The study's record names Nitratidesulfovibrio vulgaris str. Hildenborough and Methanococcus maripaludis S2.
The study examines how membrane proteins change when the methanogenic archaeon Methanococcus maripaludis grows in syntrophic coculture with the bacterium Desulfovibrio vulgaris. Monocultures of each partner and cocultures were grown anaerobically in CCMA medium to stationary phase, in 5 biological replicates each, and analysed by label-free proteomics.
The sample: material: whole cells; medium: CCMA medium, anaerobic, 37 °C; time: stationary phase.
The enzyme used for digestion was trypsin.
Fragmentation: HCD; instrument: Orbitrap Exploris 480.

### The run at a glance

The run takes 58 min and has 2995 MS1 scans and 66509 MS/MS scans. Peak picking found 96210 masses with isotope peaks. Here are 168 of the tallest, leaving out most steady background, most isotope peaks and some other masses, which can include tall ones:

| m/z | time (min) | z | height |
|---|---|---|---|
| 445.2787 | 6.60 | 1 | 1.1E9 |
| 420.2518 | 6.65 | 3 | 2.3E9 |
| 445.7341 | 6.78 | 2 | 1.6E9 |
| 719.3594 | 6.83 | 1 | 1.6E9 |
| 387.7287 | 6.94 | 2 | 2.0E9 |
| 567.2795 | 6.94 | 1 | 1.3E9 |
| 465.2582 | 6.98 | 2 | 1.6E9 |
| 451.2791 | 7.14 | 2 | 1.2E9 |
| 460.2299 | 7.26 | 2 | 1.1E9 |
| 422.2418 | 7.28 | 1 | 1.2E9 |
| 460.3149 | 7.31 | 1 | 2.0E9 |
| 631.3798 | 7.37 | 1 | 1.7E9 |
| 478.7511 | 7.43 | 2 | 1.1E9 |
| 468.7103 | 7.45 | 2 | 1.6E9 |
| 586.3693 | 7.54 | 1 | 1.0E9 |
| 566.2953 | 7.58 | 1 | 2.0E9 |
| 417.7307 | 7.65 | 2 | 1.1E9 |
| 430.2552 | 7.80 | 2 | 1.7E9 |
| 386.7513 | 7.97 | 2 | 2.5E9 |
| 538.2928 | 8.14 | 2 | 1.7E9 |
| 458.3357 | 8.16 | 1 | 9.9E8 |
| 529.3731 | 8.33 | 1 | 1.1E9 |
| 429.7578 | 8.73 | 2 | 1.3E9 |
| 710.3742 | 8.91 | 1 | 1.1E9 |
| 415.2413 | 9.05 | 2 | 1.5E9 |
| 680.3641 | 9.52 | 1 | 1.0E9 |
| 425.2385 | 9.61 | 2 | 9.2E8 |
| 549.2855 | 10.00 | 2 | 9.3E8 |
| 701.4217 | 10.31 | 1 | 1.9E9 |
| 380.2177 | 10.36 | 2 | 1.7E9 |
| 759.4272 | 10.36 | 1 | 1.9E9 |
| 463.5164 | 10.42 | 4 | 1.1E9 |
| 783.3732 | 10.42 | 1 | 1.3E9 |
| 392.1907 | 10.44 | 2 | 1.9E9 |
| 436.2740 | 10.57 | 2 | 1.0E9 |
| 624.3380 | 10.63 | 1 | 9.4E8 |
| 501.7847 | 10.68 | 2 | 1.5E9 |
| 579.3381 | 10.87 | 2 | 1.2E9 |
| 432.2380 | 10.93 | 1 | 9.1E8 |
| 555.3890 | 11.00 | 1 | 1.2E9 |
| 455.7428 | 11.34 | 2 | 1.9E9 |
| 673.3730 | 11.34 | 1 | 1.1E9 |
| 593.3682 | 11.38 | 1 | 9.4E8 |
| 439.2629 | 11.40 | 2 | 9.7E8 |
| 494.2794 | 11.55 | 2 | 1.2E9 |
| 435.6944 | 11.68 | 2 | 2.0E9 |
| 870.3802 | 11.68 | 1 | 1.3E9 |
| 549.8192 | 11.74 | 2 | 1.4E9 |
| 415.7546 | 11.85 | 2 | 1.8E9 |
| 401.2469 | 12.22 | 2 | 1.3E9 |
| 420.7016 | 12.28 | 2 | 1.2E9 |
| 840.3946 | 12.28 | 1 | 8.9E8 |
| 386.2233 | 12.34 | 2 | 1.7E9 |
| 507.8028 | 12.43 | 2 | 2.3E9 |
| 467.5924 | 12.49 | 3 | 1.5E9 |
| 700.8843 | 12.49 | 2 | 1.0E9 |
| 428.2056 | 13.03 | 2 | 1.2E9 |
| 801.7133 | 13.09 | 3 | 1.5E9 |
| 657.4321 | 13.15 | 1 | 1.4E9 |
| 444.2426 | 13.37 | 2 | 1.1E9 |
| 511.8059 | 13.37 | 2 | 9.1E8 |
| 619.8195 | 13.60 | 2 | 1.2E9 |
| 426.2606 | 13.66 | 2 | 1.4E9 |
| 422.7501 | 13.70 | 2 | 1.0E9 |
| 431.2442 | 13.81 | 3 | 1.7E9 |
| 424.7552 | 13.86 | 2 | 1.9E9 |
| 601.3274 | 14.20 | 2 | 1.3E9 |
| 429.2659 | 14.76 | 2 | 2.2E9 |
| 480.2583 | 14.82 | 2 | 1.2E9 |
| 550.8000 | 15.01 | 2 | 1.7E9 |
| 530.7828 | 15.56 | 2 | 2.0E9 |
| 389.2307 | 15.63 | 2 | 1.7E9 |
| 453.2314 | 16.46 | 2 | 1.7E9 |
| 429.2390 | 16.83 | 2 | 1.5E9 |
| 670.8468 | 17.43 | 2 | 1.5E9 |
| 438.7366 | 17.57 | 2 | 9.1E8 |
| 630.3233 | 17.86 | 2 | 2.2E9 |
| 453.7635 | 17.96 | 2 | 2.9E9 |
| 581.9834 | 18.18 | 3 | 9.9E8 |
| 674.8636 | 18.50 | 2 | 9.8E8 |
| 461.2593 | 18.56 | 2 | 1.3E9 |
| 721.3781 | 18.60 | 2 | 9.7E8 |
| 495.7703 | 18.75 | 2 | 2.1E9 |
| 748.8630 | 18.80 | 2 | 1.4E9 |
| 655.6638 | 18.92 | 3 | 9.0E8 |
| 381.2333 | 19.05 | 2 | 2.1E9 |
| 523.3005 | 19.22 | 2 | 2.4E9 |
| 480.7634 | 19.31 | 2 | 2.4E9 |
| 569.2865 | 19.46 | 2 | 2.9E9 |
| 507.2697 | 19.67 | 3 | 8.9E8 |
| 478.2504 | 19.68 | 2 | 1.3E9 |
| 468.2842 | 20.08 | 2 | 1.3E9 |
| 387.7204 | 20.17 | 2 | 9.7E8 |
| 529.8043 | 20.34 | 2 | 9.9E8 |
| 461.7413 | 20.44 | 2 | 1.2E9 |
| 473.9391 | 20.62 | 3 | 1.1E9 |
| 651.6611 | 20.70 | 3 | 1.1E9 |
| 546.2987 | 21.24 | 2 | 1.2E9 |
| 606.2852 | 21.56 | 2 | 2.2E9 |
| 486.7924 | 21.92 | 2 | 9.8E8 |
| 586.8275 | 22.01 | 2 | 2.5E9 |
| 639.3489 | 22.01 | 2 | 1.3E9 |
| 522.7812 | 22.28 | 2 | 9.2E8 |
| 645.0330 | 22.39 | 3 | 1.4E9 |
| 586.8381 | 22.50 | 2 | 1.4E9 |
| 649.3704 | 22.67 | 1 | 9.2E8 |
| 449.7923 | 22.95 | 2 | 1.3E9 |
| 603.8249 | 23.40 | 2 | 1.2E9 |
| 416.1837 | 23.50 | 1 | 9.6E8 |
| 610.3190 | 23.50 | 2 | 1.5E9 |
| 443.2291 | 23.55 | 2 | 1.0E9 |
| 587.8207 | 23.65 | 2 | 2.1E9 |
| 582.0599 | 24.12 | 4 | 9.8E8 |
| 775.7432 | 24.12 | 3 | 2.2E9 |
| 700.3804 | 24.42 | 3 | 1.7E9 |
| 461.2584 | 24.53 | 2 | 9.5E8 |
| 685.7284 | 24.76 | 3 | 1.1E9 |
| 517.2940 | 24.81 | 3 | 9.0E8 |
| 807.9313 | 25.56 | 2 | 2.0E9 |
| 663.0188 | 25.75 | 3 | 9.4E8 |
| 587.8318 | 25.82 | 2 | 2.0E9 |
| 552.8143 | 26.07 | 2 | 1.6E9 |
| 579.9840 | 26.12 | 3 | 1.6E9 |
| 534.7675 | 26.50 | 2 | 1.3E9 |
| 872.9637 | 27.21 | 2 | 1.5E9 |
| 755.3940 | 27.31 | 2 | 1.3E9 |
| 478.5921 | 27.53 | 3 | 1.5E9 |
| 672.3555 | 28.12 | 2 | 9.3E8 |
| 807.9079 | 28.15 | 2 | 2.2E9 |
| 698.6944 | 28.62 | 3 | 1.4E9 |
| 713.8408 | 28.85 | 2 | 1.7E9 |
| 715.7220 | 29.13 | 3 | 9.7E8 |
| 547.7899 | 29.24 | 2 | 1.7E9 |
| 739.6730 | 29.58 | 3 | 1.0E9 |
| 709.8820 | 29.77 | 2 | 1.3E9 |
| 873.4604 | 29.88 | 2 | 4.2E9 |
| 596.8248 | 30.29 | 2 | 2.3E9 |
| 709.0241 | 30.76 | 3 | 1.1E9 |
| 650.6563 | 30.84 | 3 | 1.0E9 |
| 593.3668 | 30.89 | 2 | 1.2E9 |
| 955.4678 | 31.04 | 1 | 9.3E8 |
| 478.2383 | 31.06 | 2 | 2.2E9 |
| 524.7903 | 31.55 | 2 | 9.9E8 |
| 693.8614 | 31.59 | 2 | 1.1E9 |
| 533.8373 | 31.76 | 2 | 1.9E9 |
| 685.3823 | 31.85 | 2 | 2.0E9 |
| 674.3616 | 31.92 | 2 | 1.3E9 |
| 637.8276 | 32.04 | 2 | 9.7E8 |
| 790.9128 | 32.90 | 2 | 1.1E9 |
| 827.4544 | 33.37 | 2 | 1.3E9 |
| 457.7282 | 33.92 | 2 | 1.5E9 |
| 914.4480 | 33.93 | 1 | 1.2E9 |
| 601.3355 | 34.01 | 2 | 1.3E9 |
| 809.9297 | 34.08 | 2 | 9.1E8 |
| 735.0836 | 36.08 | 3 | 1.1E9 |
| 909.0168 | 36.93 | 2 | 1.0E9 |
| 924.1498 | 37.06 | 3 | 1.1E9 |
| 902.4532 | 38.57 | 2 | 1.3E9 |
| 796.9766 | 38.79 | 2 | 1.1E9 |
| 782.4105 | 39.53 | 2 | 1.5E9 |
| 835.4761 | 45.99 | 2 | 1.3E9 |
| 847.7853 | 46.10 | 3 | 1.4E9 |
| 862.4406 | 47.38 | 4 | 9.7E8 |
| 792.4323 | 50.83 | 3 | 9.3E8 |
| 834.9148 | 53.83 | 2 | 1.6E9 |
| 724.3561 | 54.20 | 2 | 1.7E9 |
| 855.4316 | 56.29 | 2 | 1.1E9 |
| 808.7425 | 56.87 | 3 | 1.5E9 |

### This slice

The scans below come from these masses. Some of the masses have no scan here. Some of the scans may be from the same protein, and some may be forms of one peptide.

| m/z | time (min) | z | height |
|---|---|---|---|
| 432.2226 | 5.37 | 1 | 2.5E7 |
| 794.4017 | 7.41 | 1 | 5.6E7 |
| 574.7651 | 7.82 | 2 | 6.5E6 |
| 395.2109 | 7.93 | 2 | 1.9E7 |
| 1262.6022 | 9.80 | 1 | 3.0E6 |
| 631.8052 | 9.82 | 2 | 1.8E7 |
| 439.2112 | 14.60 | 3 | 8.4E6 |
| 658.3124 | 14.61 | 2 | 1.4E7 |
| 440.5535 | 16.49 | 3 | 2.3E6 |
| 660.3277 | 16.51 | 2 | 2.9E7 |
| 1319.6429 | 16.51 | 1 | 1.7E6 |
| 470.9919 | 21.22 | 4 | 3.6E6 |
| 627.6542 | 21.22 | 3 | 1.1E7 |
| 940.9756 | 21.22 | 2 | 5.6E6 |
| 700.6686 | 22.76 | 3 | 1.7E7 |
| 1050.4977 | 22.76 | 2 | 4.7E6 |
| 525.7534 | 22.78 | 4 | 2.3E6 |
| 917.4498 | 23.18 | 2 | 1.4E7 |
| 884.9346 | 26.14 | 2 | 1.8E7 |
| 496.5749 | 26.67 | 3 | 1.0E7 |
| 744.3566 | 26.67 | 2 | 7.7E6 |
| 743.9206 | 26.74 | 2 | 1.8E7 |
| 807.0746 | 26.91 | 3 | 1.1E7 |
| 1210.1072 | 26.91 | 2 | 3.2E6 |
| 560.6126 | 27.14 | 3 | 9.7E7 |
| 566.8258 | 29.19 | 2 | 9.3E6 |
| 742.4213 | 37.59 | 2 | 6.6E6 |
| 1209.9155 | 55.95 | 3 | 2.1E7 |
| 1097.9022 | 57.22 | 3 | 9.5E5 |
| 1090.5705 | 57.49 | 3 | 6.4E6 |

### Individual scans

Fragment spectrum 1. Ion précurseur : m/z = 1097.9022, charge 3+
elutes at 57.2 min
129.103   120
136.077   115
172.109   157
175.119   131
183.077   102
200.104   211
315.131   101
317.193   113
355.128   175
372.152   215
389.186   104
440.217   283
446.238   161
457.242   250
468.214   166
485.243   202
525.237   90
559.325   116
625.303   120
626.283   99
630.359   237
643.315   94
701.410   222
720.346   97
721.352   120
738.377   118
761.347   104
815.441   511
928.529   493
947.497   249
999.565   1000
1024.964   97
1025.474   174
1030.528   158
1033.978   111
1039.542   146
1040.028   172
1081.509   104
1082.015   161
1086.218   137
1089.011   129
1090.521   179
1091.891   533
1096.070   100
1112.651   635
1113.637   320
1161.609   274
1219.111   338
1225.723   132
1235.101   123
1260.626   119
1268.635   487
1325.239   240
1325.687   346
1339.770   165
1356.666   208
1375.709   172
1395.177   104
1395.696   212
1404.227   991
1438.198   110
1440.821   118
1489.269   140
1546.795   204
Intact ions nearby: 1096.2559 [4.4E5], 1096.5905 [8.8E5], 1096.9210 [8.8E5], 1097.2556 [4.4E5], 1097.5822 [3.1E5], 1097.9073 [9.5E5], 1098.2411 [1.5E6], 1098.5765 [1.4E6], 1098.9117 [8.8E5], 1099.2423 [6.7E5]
Plausible peptides:
- QADGIGTIVDMISDVADQTNLLALNAAIEAAR with a sodium ion in place of a proton (+21.982 Da) (unlocalised), probability 90%
Peak assignments:
* 175.119 = y1
* 317.193 = y3
* 446.238 = y4
* 559.325 = y5
* 630.359 = y6
* 815.441 = y8
* 928.529 = y9
* 999.565 = y10
* 1112.651 = y11
* 1225.723 = y12
* 1339.770 = y13
* 1440.821 = y14
* 1039.542 = y20 2+
* 1096.070 = y21 2+
* 1161.609 = y22 2+
* 1219.111 = y23 2+
* 1268.635 = y24 2+
* 1375.709 = y26 2+
* 1404.227 = y27 2+
* 1489.269 = y29 2+
* 1546.795 = y30 2+
* 200.104 = b2
* 315.131 = b3
* 372.152 = b4
* 485.243 = b5
* 643.315 = b7
* 1030.528 = y20-H2O 2+
* 1395.696 = y27-NH3 2+
* 183.077 = b2-NH3
* 355.128 = b4-NH3
* 468.214 = b5-NH3
* 525.237 = b6-NH3
* 625.303 = b7-H2O
* 626.283 = b7-NH3
* 738.377 = b8-H2O
* 172.109 = a2
* 457.242 = a5
* 1091.891 = precursor-H2O 3+

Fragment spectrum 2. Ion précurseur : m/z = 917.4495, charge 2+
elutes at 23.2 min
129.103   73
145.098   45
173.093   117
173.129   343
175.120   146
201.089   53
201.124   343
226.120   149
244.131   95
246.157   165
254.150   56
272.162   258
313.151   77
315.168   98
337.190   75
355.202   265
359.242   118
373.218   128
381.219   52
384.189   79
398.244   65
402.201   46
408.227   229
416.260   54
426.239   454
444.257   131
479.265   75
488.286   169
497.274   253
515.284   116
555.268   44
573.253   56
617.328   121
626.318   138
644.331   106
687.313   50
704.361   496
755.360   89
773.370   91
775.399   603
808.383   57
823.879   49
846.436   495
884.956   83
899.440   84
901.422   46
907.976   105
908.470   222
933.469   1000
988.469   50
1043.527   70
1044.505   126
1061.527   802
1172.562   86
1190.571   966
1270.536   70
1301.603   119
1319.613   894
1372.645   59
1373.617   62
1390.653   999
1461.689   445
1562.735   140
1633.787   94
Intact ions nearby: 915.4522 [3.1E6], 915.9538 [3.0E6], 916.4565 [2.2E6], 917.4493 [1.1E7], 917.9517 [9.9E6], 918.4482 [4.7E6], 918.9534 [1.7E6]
Plausible peptides:
- SIATAAEEQSAASEQ(deam)IAR, probability 99%
Peak assignments:
* 175.120 = y1
* 246.157 = y2
* 359.242 = y3
* 488.286 = y4
* 617.328 = y5
* 704.361 = y6
* 775.399 = y7
* 846.436 = y8
* 933.469 = y9
* 1061.527 = y10
* 1190.571 = y11
* 1319.613 = y12
* 1390.653 = y13
* 1461.689 = y14
* 1562.735 = y15
* 1633.787 = y16
* 201.124 = b2
* 272.162 = b3
* 515.284 = b6
* 644.331 = b7
* 773.370 = b8
* 901.422 = b9
* 988.469 = b10
* 1044.505 = y10-NH3
* 1172.562 = y11-H2O
* 1301.603 = y12-H2O
* 1372.645 = y13-H2O
* 1373.617 = y13-NH3
* 687.313 = y13-NH3 2+
* 808.383 = y16-H2O 2+
* 254.150 = b3-H2O
* 355.202 = b4-H2O
* 426.239 = b5-H2O
* 497.274 = b6-H2O
* 626.318 = b7-H2O
* 755.360 = b8-H2O
* 173.129 = a2
* 145.098 = int AT-CO
* 173.093 = int AT
* 201.089 = int AE
* 226.120 = int ATA-H2O
* 244.131 = int ATA
* 315.168 = int ATAA

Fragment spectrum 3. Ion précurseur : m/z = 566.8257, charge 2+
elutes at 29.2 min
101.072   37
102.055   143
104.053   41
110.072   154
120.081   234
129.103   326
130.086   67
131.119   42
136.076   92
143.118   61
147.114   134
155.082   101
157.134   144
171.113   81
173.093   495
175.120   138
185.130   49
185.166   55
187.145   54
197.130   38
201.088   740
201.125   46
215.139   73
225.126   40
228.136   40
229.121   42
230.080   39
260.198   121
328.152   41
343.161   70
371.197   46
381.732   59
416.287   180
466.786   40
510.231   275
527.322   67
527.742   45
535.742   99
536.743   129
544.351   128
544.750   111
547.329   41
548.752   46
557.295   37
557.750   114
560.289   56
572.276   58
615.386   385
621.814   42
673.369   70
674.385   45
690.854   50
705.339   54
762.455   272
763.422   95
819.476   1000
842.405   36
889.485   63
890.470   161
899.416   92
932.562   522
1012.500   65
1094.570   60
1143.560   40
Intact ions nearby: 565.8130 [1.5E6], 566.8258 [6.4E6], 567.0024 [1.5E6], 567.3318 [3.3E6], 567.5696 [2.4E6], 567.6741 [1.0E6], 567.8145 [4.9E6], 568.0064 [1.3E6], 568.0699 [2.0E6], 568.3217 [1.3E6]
Plausible peptides:
- AELGFAQGVLK, probability 99%
Peak assignments:
* 147.114 = y1
* 260.198 = y2
* 416.287 = y4
* 544.351 = y5
* 615.386 = y6
* 762.455 = y7
* 381.732 = y7 2+
* 819.476 = y8
* 932.562 = y9
* 466.786 = y9 2+
* 201.088 = b2
* 371.197 = b4
* 129.103 = y1-H2O
* 130.086 = y1-NH3
* 527.322 = y5-NH3
* 173.093 = a2
* 143.118 = int LG-CO
* 171.113 = int LG
* 101.072 = imm Q
* 102.055 = imm E
* 120.081 = imm F

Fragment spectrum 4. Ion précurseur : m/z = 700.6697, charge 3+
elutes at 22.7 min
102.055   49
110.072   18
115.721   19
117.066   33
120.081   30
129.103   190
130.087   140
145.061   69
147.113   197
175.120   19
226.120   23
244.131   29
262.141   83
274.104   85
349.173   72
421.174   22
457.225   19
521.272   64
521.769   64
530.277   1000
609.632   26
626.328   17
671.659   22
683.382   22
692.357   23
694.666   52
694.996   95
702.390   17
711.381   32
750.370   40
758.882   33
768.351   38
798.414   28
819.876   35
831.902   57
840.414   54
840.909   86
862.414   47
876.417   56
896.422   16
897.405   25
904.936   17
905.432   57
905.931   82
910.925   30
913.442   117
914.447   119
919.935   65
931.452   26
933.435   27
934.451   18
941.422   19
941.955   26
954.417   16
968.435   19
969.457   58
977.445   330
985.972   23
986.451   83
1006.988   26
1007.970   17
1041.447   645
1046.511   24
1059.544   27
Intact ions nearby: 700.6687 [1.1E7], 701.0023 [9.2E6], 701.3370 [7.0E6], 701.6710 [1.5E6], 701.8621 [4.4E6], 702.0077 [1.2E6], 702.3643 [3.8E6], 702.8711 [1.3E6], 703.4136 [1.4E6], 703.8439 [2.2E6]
Plausible peptides:
- SGEFYWRDPNRETLSDK, probability 99%
Peak assignments:
* 147.113 = y1
* 262.141 = y2
* 349.173 = y3
* 1059.544 = y9
* 530.277 = y9 2+
* 758.882 = y12 2+
* 840.414 = y13 2+
* 609.632 = y14 3+
* 1006.988 = y16 2+
* 671.659 = y16 3+
* 145.061 = b2
* 274.104 = b3
* 421.174 = b4
* 1041.447 = b8
* 819.876 = b13 2+
* 876.417 = b14 2+
* 919.935 = b15 2+
* 977.445 = b16 2+
* 129.103 = y1-H2O
* 130.087 = y1-NH3
* 244.131 = y2-H2O
* 521.272 = y9-H2O 2+
* 521.769 = y9-NH3 2+
* 750.370 = y12-NH3 2+
* 831.902 = y13-NH3 2+
* 904.936 = y14-H2O 2+
* 905.432 = y14-NH3 2+
* 969.457 = y15-H2O 2+
* 910.925 = b15-H2O 2+
* 968.435 = b16-H2O 2+
* 117.066 = a2
* 694.666 = precursor-H2O 3+
* 694.996 = precursor-NH3 3+
* 711.381 = int PNRETL
* 102.055 = imm E
* 120.081 = imm F
* 840.909 = y13 2+ 13C
* 905.931 = y14-NH3 2+ 13C

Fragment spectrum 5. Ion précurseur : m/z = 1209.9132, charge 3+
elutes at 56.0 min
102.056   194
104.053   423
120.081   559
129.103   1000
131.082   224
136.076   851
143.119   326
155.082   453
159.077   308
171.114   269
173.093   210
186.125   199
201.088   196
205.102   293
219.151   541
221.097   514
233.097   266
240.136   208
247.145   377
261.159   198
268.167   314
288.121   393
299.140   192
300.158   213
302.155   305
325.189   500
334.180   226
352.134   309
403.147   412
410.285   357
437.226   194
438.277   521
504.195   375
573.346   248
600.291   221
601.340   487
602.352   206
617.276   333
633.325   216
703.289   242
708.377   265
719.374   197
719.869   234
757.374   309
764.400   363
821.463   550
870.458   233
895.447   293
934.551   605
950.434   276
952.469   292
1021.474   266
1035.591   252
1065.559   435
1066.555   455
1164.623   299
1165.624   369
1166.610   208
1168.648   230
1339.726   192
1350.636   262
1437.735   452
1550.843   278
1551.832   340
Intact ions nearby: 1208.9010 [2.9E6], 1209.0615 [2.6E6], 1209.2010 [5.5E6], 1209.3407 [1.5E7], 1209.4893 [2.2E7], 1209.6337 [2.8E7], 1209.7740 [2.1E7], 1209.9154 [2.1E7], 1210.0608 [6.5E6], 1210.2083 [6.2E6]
Plausible peptides:
- ATEEINVISSDTAEGMSQSAAAITEVADMASELER with an M+1 precursor, probability 60%
- another sequence or form, probability 40%
Peak assignments:
* 633.325 = y5
* 950.434 = y8
* 1021.474 = y9
* 1350.636 = y12
* 173.093 = b2
* 757.374 = b7
* 870.458 = b8
* 155.082 = b2-H2O
* 102.056 = imm E
* 104.053 = imm M

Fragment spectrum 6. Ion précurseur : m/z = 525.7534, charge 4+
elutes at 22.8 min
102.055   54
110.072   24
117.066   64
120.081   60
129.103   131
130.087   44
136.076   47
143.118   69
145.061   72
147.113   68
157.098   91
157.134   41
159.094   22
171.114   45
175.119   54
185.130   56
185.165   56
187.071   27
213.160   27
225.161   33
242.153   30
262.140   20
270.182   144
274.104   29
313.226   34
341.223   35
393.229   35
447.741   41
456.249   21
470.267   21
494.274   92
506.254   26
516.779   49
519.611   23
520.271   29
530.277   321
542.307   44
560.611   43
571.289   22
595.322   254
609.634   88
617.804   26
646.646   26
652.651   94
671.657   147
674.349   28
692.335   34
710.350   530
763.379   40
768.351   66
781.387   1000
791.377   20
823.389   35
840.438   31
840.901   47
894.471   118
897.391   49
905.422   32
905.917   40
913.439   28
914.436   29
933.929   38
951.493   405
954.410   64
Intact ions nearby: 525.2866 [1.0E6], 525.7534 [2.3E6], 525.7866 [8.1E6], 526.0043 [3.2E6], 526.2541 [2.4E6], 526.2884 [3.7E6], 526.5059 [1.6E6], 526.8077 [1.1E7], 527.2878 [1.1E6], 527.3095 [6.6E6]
The same neutral mass as scan 4, in a different charge state and at about the same time. The peaks in common include scan 4's b2, b3, y1, y2, y9 2+, y14 3+ and y16 3+.
Plausible peptides:
- SGEFYWRDPNRETLSDK, probability 99%
Peak assignments:
* 147.113 = y1
* 262.140 = y2
* 530.277 = y9 2+
* 506.254 = y12 3+
* 560.611 = y13 3+
* 609.634 = y14 3+
* 652.651 = y15 3+
* 671.657 = y16 3+
* 145.061 = b2
* 274.104 = b3
* 129.103 = y1-H2O
* 130.087 = y1-NH3
* 117.066 = a2
* 102.055 = imm E
* 120.081 = imm F
* 136.076 = imm Y
* 159.094 = imm W

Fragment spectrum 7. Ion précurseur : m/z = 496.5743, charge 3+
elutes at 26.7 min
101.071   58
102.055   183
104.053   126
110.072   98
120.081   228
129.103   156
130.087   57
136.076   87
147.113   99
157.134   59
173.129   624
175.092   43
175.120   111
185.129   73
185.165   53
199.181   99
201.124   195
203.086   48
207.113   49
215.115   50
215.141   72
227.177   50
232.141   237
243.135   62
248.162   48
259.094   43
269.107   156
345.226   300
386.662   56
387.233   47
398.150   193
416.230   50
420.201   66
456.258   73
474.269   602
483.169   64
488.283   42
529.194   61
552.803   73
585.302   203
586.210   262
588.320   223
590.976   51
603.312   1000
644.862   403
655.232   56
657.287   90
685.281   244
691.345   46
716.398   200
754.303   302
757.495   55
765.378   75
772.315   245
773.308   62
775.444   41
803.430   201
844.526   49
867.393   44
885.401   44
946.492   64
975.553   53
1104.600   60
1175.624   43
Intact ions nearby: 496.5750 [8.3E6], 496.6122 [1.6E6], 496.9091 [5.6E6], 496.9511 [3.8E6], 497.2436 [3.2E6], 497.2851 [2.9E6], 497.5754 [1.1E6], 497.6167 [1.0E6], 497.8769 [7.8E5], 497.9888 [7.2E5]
Plausible peptides:
- MHEMGVSLEELGR, probability 99%
Peak assignments:
* 175.120 = y1
* 232.141 = y2
* 345.226 = y3
* 474.269 = y4
* 603.312 = y5
* 716.398 = y6
* 803.430 = y7
* 269.107 = b2
* 398.150 = b3
* 529.194 = b4
* 586.210 = b5
* 685.281 = b6
* 772.315 = b7
* 386.662 = b7 2+
* 885.401 = b8
* 215.115 = y2-NH3
* 456.258 = y4-H2O
* 585.302 = y5-H2O
* 754.303 = b7-H2O
* 867.393 = b8-H2O
* 657.287 = a6
* 173.129 = int SL-CO
* 201.124 = int SL
* 215.141 = int LE-CO
* 243.135 = int LE
* 259.094 = int EE
* 102.055 = imm E
* 104.053 = imm M
* 110.072 = imm H

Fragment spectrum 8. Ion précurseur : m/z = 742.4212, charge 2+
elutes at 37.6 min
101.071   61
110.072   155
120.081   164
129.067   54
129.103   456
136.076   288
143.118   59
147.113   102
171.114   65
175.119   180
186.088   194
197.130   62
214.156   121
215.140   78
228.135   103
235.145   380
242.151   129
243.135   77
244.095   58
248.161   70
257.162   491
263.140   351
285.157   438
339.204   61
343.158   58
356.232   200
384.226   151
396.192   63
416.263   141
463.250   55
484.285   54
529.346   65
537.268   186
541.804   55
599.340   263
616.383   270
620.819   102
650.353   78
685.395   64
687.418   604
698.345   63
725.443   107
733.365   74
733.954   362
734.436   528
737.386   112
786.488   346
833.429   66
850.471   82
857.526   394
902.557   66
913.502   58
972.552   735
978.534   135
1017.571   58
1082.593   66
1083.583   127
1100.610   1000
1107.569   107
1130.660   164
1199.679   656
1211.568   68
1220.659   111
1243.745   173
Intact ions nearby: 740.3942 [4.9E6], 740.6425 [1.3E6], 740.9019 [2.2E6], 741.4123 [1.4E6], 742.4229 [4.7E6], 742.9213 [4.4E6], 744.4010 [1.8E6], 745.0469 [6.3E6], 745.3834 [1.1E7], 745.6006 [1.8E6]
Plausible peptides:
- GAGVVQDAVASIGALR, probability 99%
Peak assignments:
* 175.119 = y1
* 416.263 = y4
* 529.346 = y5
* 616.383 = y6
* 687.418 = y7
* 786.488 = y8
* 857.526 = y9
* 972.552 = y10
* 1100.610 = y11
* 1199.679 = y12
* 129.067 = b2
* 186.088 = b3
* 285.157 = b4
* 384.226 = b5
* 698.345 = b8
* 1082.593 = y11-H2O
* 1083.583 = y11-NH3
* 541.804 = y11-H2O 2+
* 101.071 = a2
* 257.162 = a4
* 356.232 = a5
* 143.118 = int AV-CO
* 171.114 = int AV
* 228.135 = int VQ
* 242.151 = int AVA
* 244.095 = int QD

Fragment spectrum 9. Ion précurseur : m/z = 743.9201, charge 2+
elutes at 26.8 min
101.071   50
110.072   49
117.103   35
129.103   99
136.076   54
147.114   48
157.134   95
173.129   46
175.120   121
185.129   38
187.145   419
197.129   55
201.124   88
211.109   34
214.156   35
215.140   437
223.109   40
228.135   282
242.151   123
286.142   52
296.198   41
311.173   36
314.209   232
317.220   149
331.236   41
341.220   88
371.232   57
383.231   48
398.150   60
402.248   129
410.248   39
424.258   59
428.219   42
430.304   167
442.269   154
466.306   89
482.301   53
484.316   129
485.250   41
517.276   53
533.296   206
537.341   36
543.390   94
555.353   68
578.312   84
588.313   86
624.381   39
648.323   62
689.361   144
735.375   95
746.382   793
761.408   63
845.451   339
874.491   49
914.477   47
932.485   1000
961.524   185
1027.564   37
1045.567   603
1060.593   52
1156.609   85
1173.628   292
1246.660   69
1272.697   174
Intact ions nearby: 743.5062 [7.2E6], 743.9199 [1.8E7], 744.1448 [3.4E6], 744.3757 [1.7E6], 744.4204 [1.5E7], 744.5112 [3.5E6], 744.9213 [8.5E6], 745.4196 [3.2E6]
Plausible peptides:
- TIVQLSVGTADQVR, probability 99%
Peak assignments:
* 175.120 = y1
* 402.248 = y3
* 517.276 = y4
* 588.313 = y5
* 689.361 = y6
* 746.382 = y7
* 845.451 = y8
* 932.485 = y9
* 1045.567 = y10
* 1173.628 = y11
* 1272.697 = y12
* 215.140 = b2
* 314.209 = b3
* 442.269 = b4
* 555.353 = b5
* 914.477 = y9-H2O
* 1027.564 = y10-H2O
* 1156.609 = y11-NH3
* 578.312 = y11-H2O 2+
* 197.129 = b2-H2O
* 296.198 = b3-H2O
* 424.258 = b4-H2O
* 537.341 = b5-H2O
* 624.381 = b6-H2O
* 187.145 = a2
* 173.129 = int LS-CO
* 201.124 = int LS
* 228.135 = int VQ
* 341.220 = int IVQ
* 101.071 = imm Q
Another precursor seems to contribute: AAVADVSLIDPSTTK, 2+, precursor 744.41. Ions: y1 147.114, b3 242.151, b5 428.219, y5 533.296, y6 648.323, y7 761.408, y8 874.491, y9 961.524, y10 1060.593, y12 1246.660

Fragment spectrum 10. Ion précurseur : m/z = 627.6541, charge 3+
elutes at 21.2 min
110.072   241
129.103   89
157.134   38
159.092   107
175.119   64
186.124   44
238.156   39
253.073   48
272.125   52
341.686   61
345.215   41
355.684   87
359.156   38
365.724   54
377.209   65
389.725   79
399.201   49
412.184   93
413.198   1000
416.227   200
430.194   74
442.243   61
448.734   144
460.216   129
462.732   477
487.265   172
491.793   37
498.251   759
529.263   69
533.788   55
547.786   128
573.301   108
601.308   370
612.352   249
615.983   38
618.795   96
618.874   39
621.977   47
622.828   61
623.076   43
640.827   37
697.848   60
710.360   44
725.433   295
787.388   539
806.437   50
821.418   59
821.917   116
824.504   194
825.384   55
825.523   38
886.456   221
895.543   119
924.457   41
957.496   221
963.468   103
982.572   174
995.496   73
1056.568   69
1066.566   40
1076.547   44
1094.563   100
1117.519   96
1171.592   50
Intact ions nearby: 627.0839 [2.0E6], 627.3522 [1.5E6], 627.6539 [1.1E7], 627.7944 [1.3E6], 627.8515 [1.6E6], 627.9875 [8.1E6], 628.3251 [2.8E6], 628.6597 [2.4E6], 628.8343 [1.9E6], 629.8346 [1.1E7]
Plausible peptides:
- SRTDLHDVAVWNAPSGR, probability 99%
Peak assignments:
* 175.119 = y1
* 416.227 = y4
* 487.265 = y5
* 601.308 = y6
* 787.388 = y7
* 886.456 = y8
* 957.496 = y9
* 1056.568 = y10
* 1171.592 = y11
* 460.216 = b4
* 573.301 = b5
* 710.360 = b6
* 355.684 = b6 2+
* 825.384 = b7
* 413.198 = b7 2+
* 924.457 = b8
* 462.732 = b8 2+
* 995.496 = b9
* 498.251 = b9 2+
* 1094.563 = b10
* 547.786 = b10 2+
* 640.827 = b11 2+
* 697.848 = b12 2+
* 399.201 = y4-NH3
* 1076.547 = b10-H2O
* 1066.566 = a10
* 621.977 = precursor-NH3 3+
* 110.072 = imm H
* 159.092 = imm W
Another precursor seems to contribute: GDVSAVIGITGHK, 2+, precursor 627.35. Ions: b3 272.125, b4 359.156, b5 430.194, y4 442.243, b6 529.263, y6 612.352, y7 725.433, y8 824.504, y9 895.543, y10 982.572

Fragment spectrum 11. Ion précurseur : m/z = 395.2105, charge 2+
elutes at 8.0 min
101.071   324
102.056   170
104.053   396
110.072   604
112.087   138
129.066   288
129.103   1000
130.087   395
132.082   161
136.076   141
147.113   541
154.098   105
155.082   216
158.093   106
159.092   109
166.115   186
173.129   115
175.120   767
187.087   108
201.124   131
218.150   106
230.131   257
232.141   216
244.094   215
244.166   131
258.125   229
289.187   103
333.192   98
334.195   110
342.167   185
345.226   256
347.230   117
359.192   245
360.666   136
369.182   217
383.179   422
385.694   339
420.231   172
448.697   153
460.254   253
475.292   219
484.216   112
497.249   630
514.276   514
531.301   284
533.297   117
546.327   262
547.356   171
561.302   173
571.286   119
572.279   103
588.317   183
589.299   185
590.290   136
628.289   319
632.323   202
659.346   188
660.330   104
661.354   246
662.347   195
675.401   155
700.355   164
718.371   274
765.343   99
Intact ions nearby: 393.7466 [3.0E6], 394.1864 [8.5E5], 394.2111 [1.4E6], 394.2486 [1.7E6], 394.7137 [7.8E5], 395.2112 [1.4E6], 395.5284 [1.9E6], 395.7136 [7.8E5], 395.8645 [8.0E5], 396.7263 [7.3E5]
Plausible peptides:
- AGDAGASLK, probability 99%
Peak assignments:
* 147.113 = y1
* 347.230 = y3
* 475.292 = y5
* 546.327 = y6
* 661.354 = y7
* 718.371 = y8
* 129.066 = b2
* 244.094 = b3
* 129.103 = y1-H2O
* 130.087 = y1-NH3
* 201.124 = y4-NH3 2+
* 101.071 = a2

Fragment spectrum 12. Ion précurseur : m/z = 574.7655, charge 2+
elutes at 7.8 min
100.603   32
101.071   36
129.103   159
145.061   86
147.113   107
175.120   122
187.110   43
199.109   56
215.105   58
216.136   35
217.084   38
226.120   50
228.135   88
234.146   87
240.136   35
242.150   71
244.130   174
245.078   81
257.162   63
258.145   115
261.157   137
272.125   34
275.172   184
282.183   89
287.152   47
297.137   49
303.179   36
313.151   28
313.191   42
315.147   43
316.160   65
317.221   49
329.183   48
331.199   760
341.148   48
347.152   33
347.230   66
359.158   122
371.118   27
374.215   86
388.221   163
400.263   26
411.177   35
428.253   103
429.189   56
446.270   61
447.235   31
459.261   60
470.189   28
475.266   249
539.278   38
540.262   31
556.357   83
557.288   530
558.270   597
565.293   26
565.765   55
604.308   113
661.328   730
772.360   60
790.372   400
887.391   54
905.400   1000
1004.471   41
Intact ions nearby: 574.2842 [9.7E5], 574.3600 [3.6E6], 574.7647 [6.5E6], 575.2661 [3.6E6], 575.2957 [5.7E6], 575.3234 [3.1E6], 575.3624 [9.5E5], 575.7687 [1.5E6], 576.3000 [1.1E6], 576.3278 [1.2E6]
Plausible peptides:
- SGVDEGETAQR, probability 99%
Peak assignments:
* 175.120 = y1
* 303.179 = y2
* 374.215 = y3
* 475.266 = y4
* 604.308 = y5
* 661.328 = y6
* 790.372 = y7
* 905.400 = y8
* 1004.471 = y9
* 145.061 = b2
* 244.130 = b3
* 359.158 = b4
* 772.360 = y7-H2O
* 887.391 = y8-H2O
* 226.120 = b3-H2O
* 341.148 = b4-H2O
* 470.189 = b5-H2O
* 216.136 = a3
* 565.765 = precursor-H2O 2+
* 187.110 = int VD-CO
* 215.105 = int VD
* 217.084 = int DE-CO
* 245.078 = int DE
* 272.125 = int GVD
* 101.071 = imm Q

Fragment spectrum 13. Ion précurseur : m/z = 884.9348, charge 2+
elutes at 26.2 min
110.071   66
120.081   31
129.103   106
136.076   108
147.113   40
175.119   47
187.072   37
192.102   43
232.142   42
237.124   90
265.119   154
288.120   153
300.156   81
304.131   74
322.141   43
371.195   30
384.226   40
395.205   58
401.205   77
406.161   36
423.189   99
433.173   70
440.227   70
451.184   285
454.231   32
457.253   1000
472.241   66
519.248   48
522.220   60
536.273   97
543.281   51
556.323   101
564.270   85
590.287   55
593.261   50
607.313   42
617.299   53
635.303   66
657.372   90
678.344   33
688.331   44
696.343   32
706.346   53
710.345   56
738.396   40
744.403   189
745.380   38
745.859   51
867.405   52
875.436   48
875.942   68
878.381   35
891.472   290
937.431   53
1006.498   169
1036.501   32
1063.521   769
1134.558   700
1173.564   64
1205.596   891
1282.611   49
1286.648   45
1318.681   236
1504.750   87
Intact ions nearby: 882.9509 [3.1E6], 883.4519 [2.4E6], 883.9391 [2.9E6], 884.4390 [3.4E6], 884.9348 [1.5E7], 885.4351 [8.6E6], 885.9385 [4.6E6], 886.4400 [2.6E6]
Plausible peptides:
- YTGEIAAGDFSTVPQGR, probability 99%
Peak assignments:
* 175.119 = y1
* 232.142 = y2
* 457.253 = y4
* 556.323 = y5
* 657.372 = y6
* 744.403 = y7
* 891.472 = y8
* 1006.498 = y9
* 1063.521 = y10
* 1134.558 = y11
* 1205.596 = y12
* 1318.681 = y13
* 1504.750 = y15
* 265.119 = b2
* 322.141 = b3
* 451.184 = b4
* 564.270 = b5
* 635.303 = b6
* 706.346 = b7
* 440.227 = y4-NH3
* 304.131 = b3-H2O
* 433.173 = b4-H2O
* 617.299 = b6-H2O
* 688.331 = b7-H2O
* 237.124 = a2
* 423.189 = a4
* 536.273 = a5
* 607.313 = a6
* 678.344 = a7
* 187.072 = int GE
* 288.120 = int TGE
* 300.156 = int GEI
* 371.195 = int GEIA
* 401.205 = int TGEI
* 120.081 = imm F
* 136.076 = imm Y

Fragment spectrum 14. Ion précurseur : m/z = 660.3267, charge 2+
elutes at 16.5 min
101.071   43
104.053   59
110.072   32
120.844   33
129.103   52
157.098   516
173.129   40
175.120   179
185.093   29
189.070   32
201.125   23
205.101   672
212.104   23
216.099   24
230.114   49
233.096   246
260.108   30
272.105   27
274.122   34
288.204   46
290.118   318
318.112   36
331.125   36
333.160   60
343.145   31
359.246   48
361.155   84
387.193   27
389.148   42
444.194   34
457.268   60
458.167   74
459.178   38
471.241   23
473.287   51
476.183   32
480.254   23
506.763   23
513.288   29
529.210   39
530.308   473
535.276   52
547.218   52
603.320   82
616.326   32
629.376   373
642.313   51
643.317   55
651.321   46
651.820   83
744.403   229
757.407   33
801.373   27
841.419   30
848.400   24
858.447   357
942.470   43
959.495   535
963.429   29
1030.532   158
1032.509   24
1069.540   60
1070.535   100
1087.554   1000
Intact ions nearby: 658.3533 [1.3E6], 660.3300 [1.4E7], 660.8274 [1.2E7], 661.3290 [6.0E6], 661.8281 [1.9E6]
Plausible peptides:
- TMGATNDVGNAIR, probability 99%
Peak assignments:
* 175.120 = y1
* 288.204 = y2
* 359.246 = y3
* 473.287 = y4
* 530.308 = y5
* 629.376 = y6
* 744.403 = y7
* 858.447 = y8
* 959.495 = y9
* 480.254 = y9 2+
* 1030.532 = y10
* 1087.554 = y11
* 233.096 = b2
* 290.118 = b3
* 361.155 = b4
* 841.419 = y8-NH3
* 942.470 = y9-NH3
* 471.241 = y9-H2O 2+
* 506.763 = y10-H2O 2+
* 1069.540 = y11-H2O
* 1070.535 = y11-NH3
* 535.276 = y11-H2O 2+
* 272.105 = b3-H2O
* 343.145 = b4-H2O
* 444.194 = b5-H2O
* 205.101 = a2
* 333.160 = a4
* 651.321 = precursor-H2O 2+
* 129.103 = int VG-CO
* 157.098 = int VG
* 189.070 = int MG
* 212.104 = int GAT-H2O
* 216.099 = int TN
* 230.114 = int GAT
* 260.108 = int MGA
* 331.125 = int TND
* 104.053 = imm M

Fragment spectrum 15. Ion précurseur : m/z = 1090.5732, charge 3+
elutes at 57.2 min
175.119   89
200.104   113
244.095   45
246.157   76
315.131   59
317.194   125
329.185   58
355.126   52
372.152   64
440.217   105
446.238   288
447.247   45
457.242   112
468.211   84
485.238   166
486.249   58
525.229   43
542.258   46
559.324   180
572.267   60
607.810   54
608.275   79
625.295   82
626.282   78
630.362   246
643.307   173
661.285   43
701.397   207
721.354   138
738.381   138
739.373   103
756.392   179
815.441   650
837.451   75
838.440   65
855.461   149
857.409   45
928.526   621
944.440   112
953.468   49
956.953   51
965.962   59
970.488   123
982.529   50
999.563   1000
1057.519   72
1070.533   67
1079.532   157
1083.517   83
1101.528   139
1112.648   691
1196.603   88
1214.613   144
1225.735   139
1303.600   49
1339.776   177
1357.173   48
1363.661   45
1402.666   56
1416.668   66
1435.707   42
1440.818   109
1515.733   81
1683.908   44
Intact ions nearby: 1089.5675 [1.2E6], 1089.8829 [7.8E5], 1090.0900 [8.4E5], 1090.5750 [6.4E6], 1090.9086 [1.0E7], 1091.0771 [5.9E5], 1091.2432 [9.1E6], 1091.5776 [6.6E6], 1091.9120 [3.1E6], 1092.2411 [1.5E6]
Against scan 1, this peptide measures about 21.99 Da lighter. Recurring here: scan 1's y6, y8, y9, y10, y11, y12, y13 and y14.
Plausible peptides:
- QADGIGTIVDMISDVADQTNLLALNAAIEAAR, probability 99%
Peak assignments:
* 175.119 = y1
* 246.157 = y2
* 317.194 = y3
* 446.238 = y4
* 559.324 = y5
* 630.362 = y6
* 701.397 = y7
* 815.441 = y8
* 928.526 = y9
* 999.563 = y10
* 1112.648 = y11
* 1225.735 = y12
* 1339.776 = y13
* 1440.818 = y14
* 1683.908 = y16
* 200.104 = b2
* 315.131 = b3
* 372.152 = b4
* 485.238 = b5
* 542.258 = b6
* 643.307 = b7
* 756.392 = b8
* 855.461 = b9
* 970.488 = b10
* 1101.528 = b11
* 1214.613 = b12
* 1416.668 = b14
* 1515.733 = b15
* 982.529 = y10-NH3
* 355.126 = b4-NH3
* 468.211 = b5-NH3
* 525.229 = b6-NH3
* 625.295 = b7-H2O
* 626.282 = b7-NH3
* 738.381 = b8-H2O
* 837.451 = b9-H2O
* 838.440 = b9-NH3
* 953.468 = b10-NH3
* 1083.517 = b11-H2O
* 1196.603 = b12-H2O
* 457.242 = a5
* 244.095 = int DQ
* 329.185 = int TNL

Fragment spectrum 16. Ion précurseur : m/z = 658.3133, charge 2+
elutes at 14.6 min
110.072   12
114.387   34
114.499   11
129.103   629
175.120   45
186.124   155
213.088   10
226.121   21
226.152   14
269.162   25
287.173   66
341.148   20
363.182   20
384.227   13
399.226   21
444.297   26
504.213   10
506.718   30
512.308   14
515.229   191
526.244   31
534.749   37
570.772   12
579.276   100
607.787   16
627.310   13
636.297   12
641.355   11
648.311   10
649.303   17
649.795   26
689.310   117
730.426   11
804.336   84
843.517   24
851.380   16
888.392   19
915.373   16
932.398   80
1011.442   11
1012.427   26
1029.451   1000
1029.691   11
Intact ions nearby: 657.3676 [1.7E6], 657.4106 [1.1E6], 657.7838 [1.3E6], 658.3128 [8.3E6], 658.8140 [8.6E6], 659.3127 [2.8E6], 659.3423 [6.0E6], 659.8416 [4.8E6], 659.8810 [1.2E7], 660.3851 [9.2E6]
Plausible peptides:
- TGKPQDYYGMR, probability 99%
Peak assignments:
* 175.120 = y1
* 363.182 = y3
* 526.244 = y4
* 689.310 = y5
* 804.336 = y6
* 932.398 = y7
* 1029.451 = y8
* 515.229 = y8 2+
* 579.276 = y9 2+
* 607.787 = y10 2+
* 287.173 = b3
* 384.227 = b4
* 627.310 = b6
* 915.373 = y7-NH3
* 1011.442 = y8-H2O
* 1012.427 = y8-NH3
* 506.718 = y8-NH3 2+
* 269.162 = b3-H2O
* 649.303 = precursor-H2O 2+
* 649.795 = precursor-NH3 2+
* 186.124 = int GK
* 226.121 = int PQ
* 341.148 = int PQD
* 504.213 = int PQDY

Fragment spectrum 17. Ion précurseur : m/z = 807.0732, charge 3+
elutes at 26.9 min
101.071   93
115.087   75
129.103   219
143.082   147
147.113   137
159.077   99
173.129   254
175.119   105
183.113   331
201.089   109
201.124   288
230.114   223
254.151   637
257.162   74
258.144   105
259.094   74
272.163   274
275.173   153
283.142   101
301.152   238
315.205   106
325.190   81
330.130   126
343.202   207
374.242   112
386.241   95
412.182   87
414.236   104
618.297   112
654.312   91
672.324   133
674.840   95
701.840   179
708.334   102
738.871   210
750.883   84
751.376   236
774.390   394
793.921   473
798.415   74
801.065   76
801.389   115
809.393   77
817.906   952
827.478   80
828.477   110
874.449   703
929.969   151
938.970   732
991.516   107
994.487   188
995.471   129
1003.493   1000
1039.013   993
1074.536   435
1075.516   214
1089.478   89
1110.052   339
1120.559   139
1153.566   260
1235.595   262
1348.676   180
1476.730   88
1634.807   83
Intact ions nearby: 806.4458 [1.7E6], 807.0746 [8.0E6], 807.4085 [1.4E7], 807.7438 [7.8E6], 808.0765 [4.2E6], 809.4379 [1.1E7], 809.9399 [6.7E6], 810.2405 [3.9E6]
Plausible peptides:
- LSAAAEELSAQIDESSRGTEVQK, probability 99%
Peak assignments:
* 147.113 = y1
* 275.173 = y2
* 374.242 = y3
* 991.516 = y9
* 1120.559 = y10
* 1235.595 = y11
* 618.297 = y11 2+
* 1348.676 = y12
* 674.840 = y12 2+
* 1476.730 = y13
* 738.871 = y13 2+
* 774.390 = y14 2+
* 1634.807 = y15
* 817.906 = y15 2+
* 874.449 = y16 2+
* 938.970 = y17 2+
* 1003.493 = y18 2+
* 1039.013 = y19 2+
* 1074.536 = y20 2+
* 1110.052 = y21 2+
* 1153.566 = y22 2+
* 201.124 = b2
* 272.163 = b3
* 343.202 = b4
* 414.236 = b5
* 672.324 = b7
* 129.103 = y1-H2O
* 257.162 = y2-H2O
* 258.144 = y2-NH3
* 809.393 = y15-NH3 2+
* 929.969 = y17-H2O 2+
* 994.487 = y18-H2O 2+
* 183.113 = b2-H2O
* 254.151 = b3-H2O
* 325.190 = b4-H2O
* 654.312 = b7-H2O
* 173.129 = a2
* 315.205 = a4
* 386.241 = a5
* 801.065 = precursor-H2O 3+
* 801.389 = precursor-NH3 3+
* 115.087 = int AA-CO
* 143.082 = int AA
* 159.077 = int SA
* 201.089 = int AE
* 230.114 = int SAA
* 259.094 = int EE
* 301.152 = int SAAA
* 330.130 = int AEE
* 101.071 = imm Q

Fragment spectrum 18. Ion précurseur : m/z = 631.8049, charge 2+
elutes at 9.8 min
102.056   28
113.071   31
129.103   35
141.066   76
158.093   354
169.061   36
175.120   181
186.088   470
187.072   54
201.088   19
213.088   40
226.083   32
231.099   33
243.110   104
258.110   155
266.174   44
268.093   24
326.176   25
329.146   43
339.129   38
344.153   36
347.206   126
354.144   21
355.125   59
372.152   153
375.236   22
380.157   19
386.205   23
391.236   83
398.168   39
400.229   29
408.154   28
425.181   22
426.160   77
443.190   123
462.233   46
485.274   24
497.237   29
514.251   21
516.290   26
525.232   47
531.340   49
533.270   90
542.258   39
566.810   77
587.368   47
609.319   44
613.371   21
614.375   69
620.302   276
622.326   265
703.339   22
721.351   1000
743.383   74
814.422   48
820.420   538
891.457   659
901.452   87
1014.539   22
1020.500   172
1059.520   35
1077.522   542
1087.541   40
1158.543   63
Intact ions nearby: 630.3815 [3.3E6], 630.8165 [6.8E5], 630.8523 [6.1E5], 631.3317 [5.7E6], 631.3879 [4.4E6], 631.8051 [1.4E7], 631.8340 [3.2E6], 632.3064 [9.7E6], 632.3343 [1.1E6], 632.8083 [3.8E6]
Plausible peptides:
- NAGEAVTSADTAR, probability 99%
Peak assignments:
* 175.120 = y1
* 347.206 = y3
* 462.233 = y4
* 533.270 = y5
* 620.302 = y6
* 721.351 = y7
* 820.420 = y8
* 891.457 = y9
* 1020.500 = y10
* 1077.522 = y11
* 186.088 = b2
* 243.110 = b3
* 372.152 = b4
* 443.190 = b5
* 542.258 = b6
* 703.339 = y7-H2O
* 1059.520 = y11-H2O
* 169.061 = b2-NH3
* 226.083 = b3-NH3
* 354.144 = b4-H2O
* 355.125 = b4-NH3
* 425.181 = b5-H2O
* 426.160 = b5-NH3
* 525.232 = b6-NH3
* 158.093 = a2
* 187.072 = int GE
* 201.088 = int EA
* 258.110 = int AGE
* 329.146 = int AGEA
* 102.056 = imm E

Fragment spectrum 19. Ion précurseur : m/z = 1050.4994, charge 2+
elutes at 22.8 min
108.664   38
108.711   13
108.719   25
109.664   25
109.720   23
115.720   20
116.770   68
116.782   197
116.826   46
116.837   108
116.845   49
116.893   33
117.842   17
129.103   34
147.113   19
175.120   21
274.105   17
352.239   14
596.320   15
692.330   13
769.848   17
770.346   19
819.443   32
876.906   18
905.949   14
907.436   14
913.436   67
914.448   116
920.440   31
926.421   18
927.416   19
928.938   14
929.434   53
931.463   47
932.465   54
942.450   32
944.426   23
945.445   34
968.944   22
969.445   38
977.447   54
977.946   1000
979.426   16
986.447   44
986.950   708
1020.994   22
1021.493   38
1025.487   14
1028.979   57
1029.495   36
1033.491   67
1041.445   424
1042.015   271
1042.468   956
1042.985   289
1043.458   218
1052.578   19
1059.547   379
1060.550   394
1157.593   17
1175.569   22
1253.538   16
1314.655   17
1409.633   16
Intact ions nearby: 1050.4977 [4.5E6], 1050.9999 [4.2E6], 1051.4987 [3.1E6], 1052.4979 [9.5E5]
The same neutral mass as scan 4, at another charge and at about the same time. Recurring here: that scan's b3, b8, b16 2+, y1 and y9.
Plausible peptides:
- SGEFYWRDPNRETLSDK, probability 90%
Peak assignments:
* 147.113 = y1
* 1059.547 = y9
* 274.105 = b3
* 926.421 = b7
* 1041.445 = b8
* 977.447 = b16 2+
* 129.103 = y1-H2O
* 927.416 = b7 13C
* 1060.550 = y9 13C

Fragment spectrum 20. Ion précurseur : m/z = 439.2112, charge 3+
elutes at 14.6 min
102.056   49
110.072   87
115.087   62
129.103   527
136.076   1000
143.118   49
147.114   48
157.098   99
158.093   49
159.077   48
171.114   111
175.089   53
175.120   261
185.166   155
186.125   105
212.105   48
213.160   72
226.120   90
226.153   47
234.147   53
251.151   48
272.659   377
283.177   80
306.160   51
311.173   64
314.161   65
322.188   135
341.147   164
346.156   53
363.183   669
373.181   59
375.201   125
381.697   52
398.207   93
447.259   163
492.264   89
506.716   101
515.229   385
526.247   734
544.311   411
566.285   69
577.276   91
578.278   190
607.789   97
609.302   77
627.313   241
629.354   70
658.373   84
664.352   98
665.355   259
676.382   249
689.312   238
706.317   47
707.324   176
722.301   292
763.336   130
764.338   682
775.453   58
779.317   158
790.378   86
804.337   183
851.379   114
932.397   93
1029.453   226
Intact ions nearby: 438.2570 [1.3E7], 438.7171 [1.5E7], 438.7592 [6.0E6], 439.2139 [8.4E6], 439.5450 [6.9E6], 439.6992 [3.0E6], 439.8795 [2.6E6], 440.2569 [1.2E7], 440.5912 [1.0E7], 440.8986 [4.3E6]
The same neutral mass as scan 16, at another charge and at about the same time. The peaks in common include that scan's y3, y4, y5, y6, y7, y8, y8 2+ and y10 2+.
Plausible peptides:
- TGKPQDYYGMR, probability 99%
Peak assignments:
* 175.120 = y1
* 306.160 = y2
* 363.183 = y3
* 526.247 = y4
* 689.312 = y5
* 804.337 = y6
* 932.397 = y7
* 1029.453 = y8
* 515.229 = y8 2+
* 607.789 = y10 2+
* 159.077 = b2
* 627.313 = b6
* 314.161 = b6 2+
* 790.378 = b7
* 158.093 = y1-NH3
* 346.156 = y3-NH3
* 506.716 = y8-NH3 2+
* 609.302 = b6-H2O
* 186.125 = int GK
* 226.120 = int PQ
* 283.177 = int GKP
* 341.147 = int PQD
* 136.076 = imm Y

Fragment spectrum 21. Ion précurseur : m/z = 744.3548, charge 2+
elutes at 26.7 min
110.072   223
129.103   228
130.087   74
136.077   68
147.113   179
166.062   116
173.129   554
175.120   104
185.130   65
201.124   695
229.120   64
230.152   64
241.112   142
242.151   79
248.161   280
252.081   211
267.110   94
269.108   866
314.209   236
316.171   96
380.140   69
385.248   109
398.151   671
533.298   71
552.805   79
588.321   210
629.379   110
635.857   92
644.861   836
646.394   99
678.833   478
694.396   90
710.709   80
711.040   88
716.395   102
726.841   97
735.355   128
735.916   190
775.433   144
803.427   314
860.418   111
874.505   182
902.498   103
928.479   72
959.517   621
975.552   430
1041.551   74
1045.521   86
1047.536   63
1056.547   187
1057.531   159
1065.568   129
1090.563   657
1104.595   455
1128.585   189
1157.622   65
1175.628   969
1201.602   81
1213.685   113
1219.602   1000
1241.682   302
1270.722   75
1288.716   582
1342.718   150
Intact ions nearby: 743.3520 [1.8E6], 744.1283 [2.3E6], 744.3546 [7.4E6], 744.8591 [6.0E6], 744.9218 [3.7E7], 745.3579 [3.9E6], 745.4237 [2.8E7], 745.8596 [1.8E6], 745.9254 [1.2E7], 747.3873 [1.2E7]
Same neutral mass as scan 7, in a different charge state and at about the same time. Shared peaks include that scan's b2, b3, y1, y6 and y7.
Plausible peptides:
- MHEMGVSLEELGR, probability 99%
Peak assignments:
* 175.120 = y1
* 716.395 = y6
* 803.427 = y7
* 902.498 = y8
* 959.517 = y9
* 1090.563 = y10
* 1219.602 = y11
* 678.833 = y12 2+
* 269.108 = b2
* 398.151 = b3
* 1201.602 = y11-H2O
* 380.140 = b3-H2O
* 241.112 = a2
* 735.355 = precursor-H2O 2+
* 110.072 = imm H
Another precursor seems to contribute: TVIAETVEREITK, 2+, precursor 744.92. Ions: y1 147.113, b2 201.124, y2 248.161, b3 314.209, b4 385.248, y5 646.394, y6 775.433, y7 874.505, y8 975.552, y9 1104.595, y10 1175.628, b11 1241.682, y11 1288.716, b12 1342.718

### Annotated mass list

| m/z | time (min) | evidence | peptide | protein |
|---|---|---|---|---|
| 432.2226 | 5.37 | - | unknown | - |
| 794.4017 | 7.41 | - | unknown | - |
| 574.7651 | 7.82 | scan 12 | SGVDEGETAQR | Methyl-accepting chemotaxis protein (Q729Q4) |
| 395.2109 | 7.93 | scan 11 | AGDAGASLK | Methyl-accepting chemotaxis protein (Q729Q4) |
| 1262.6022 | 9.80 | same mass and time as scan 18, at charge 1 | NAGEAVTSADTAR | Methyl-accepting chemotaxis protein (Q729Q4) |
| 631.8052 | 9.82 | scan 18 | NAGEAVTSADTAR | Methyl-accepting chemotaxis protein (Q729Q4) |
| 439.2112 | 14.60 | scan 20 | TGKPQDYYGMR | Methyl-accepting chemotaxis protein (Q729Q4) |
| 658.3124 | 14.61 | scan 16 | TGKPQDYYGMR | Methyl-accepting chemotaxis protein (Q729Q4) |
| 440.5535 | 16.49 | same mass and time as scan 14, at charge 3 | TMGATNDVGNAIR | Methyl-accepting chemotaxis protein (Q729Q4) |
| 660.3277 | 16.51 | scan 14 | TMGATNDVGNAIR | Methyl-accepting chemotaxis protein (Q729Q4) |
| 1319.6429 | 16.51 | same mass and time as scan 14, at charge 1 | TMGATNDVGNAIR | Methyl-accepting chemotaxis protein (Q729Q4) |
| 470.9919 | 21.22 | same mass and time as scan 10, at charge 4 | SRTDLHDVAVWNAPSGR | Methyl-accepting chemotaxis protein (Q729Q4) |
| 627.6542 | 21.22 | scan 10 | SRTDLHDVAVWNAPSGR | Methyl-accepting chemotaxis protein (Q729Q4) |
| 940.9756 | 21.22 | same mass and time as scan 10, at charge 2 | SRTDLHDVAVWNAPSGR | Methyl-accepting chemotaxis protein (Q729Q4) |
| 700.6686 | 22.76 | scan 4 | SGEFYWRDPNRETLSDK | Methyl-accepting chemotaxis protein (Q729Q4) |
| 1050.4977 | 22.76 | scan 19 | SGEFYWRDPNRETLSDK | Methyl-accepting chemotaxis protein (Q729Q4) |
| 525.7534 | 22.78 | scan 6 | SGEFYWRDPNRETLSDK | Methyl-accepting chemotaxis protein (Q729Q4) |
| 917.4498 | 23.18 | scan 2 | SIATAAEEQSAASEQ(deam)IAR | Methyl-accepting chemotaxis protein (Q729Q4) |
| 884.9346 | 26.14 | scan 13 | YTGEIAAGDFSTVPQGR | Methyl-accepting chemotaxis protein (Q729Q4) |
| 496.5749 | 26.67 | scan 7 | MHEMGVSLEELGR | Methyl-accepting chemotaxis protein (Q729Q4) |
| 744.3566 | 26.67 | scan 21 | MHEMGVSLEELGR | Methyl-accepting chemotaxis protein (Q729Q4) |
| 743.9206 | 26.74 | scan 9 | TIVQLSVGTADQVR | Methyl-accepting chemotaxis protein (Q729Q4) |
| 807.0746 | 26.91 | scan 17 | LSAAAEELSAQIDESSRGTEVQK | Methyl-accepting chemotaxis protein (Q729Q4) |
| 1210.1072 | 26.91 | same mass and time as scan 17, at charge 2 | LSAAAEELSAQIDESSRGTEVQK | Methyl-accepting chemotaxis protein (Q729Q4) |
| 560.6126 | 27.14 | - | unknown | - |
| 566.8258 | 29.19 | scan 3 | AELGFAQGVLK | Methyl-accepting chemotaxis protein (Q729Q4) |
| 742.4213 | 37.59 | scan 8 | GAGVVQDAVASIGALR | Methyl-accepting chemotaxis protein (Q729Q4) |
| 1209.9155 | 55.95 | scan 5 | ATEEINVISSDTAEGMSQSAAAITEVADMASELER with an M+1 precursor (uncertain) | Methyl-accepting chemotaxis protein (Q729Q4), if the peptide is right |
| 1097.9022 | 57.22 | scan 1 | QADGIGTIVDMISDVADQTNLLALNAAIEAAR, carrying a sodium ion in place of a proton (+21.982 Da) at an undetermined site | Methyl-accepting chemotaxis protein (Q729Q4) |
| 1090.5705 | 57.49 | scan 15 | QADGIGTIVDMISDVADQTNLLALNAAIEAAR | Methyl-accepting chemotaxis protein (Q729Q4) |

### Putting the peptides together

- Scans 1, 2, 3, 4, 6, 7, 8, 9, 10, 11, 12, 13, 14, 15, 16, 17, 18, 19, 20 and 21: 15 peptides of Methyl-accepting chemotaxis protein (DVU_2295, Q729Q4, Nitratidesulfovibrio vulgaris). These scans cover residues 87-97, 326-342, 363-373, 402-429, 433-449, 508-530, 553-565, 571-586, 589-633, 655-667 and 694-734 of its 776 residues. Scan 5 may belong here too.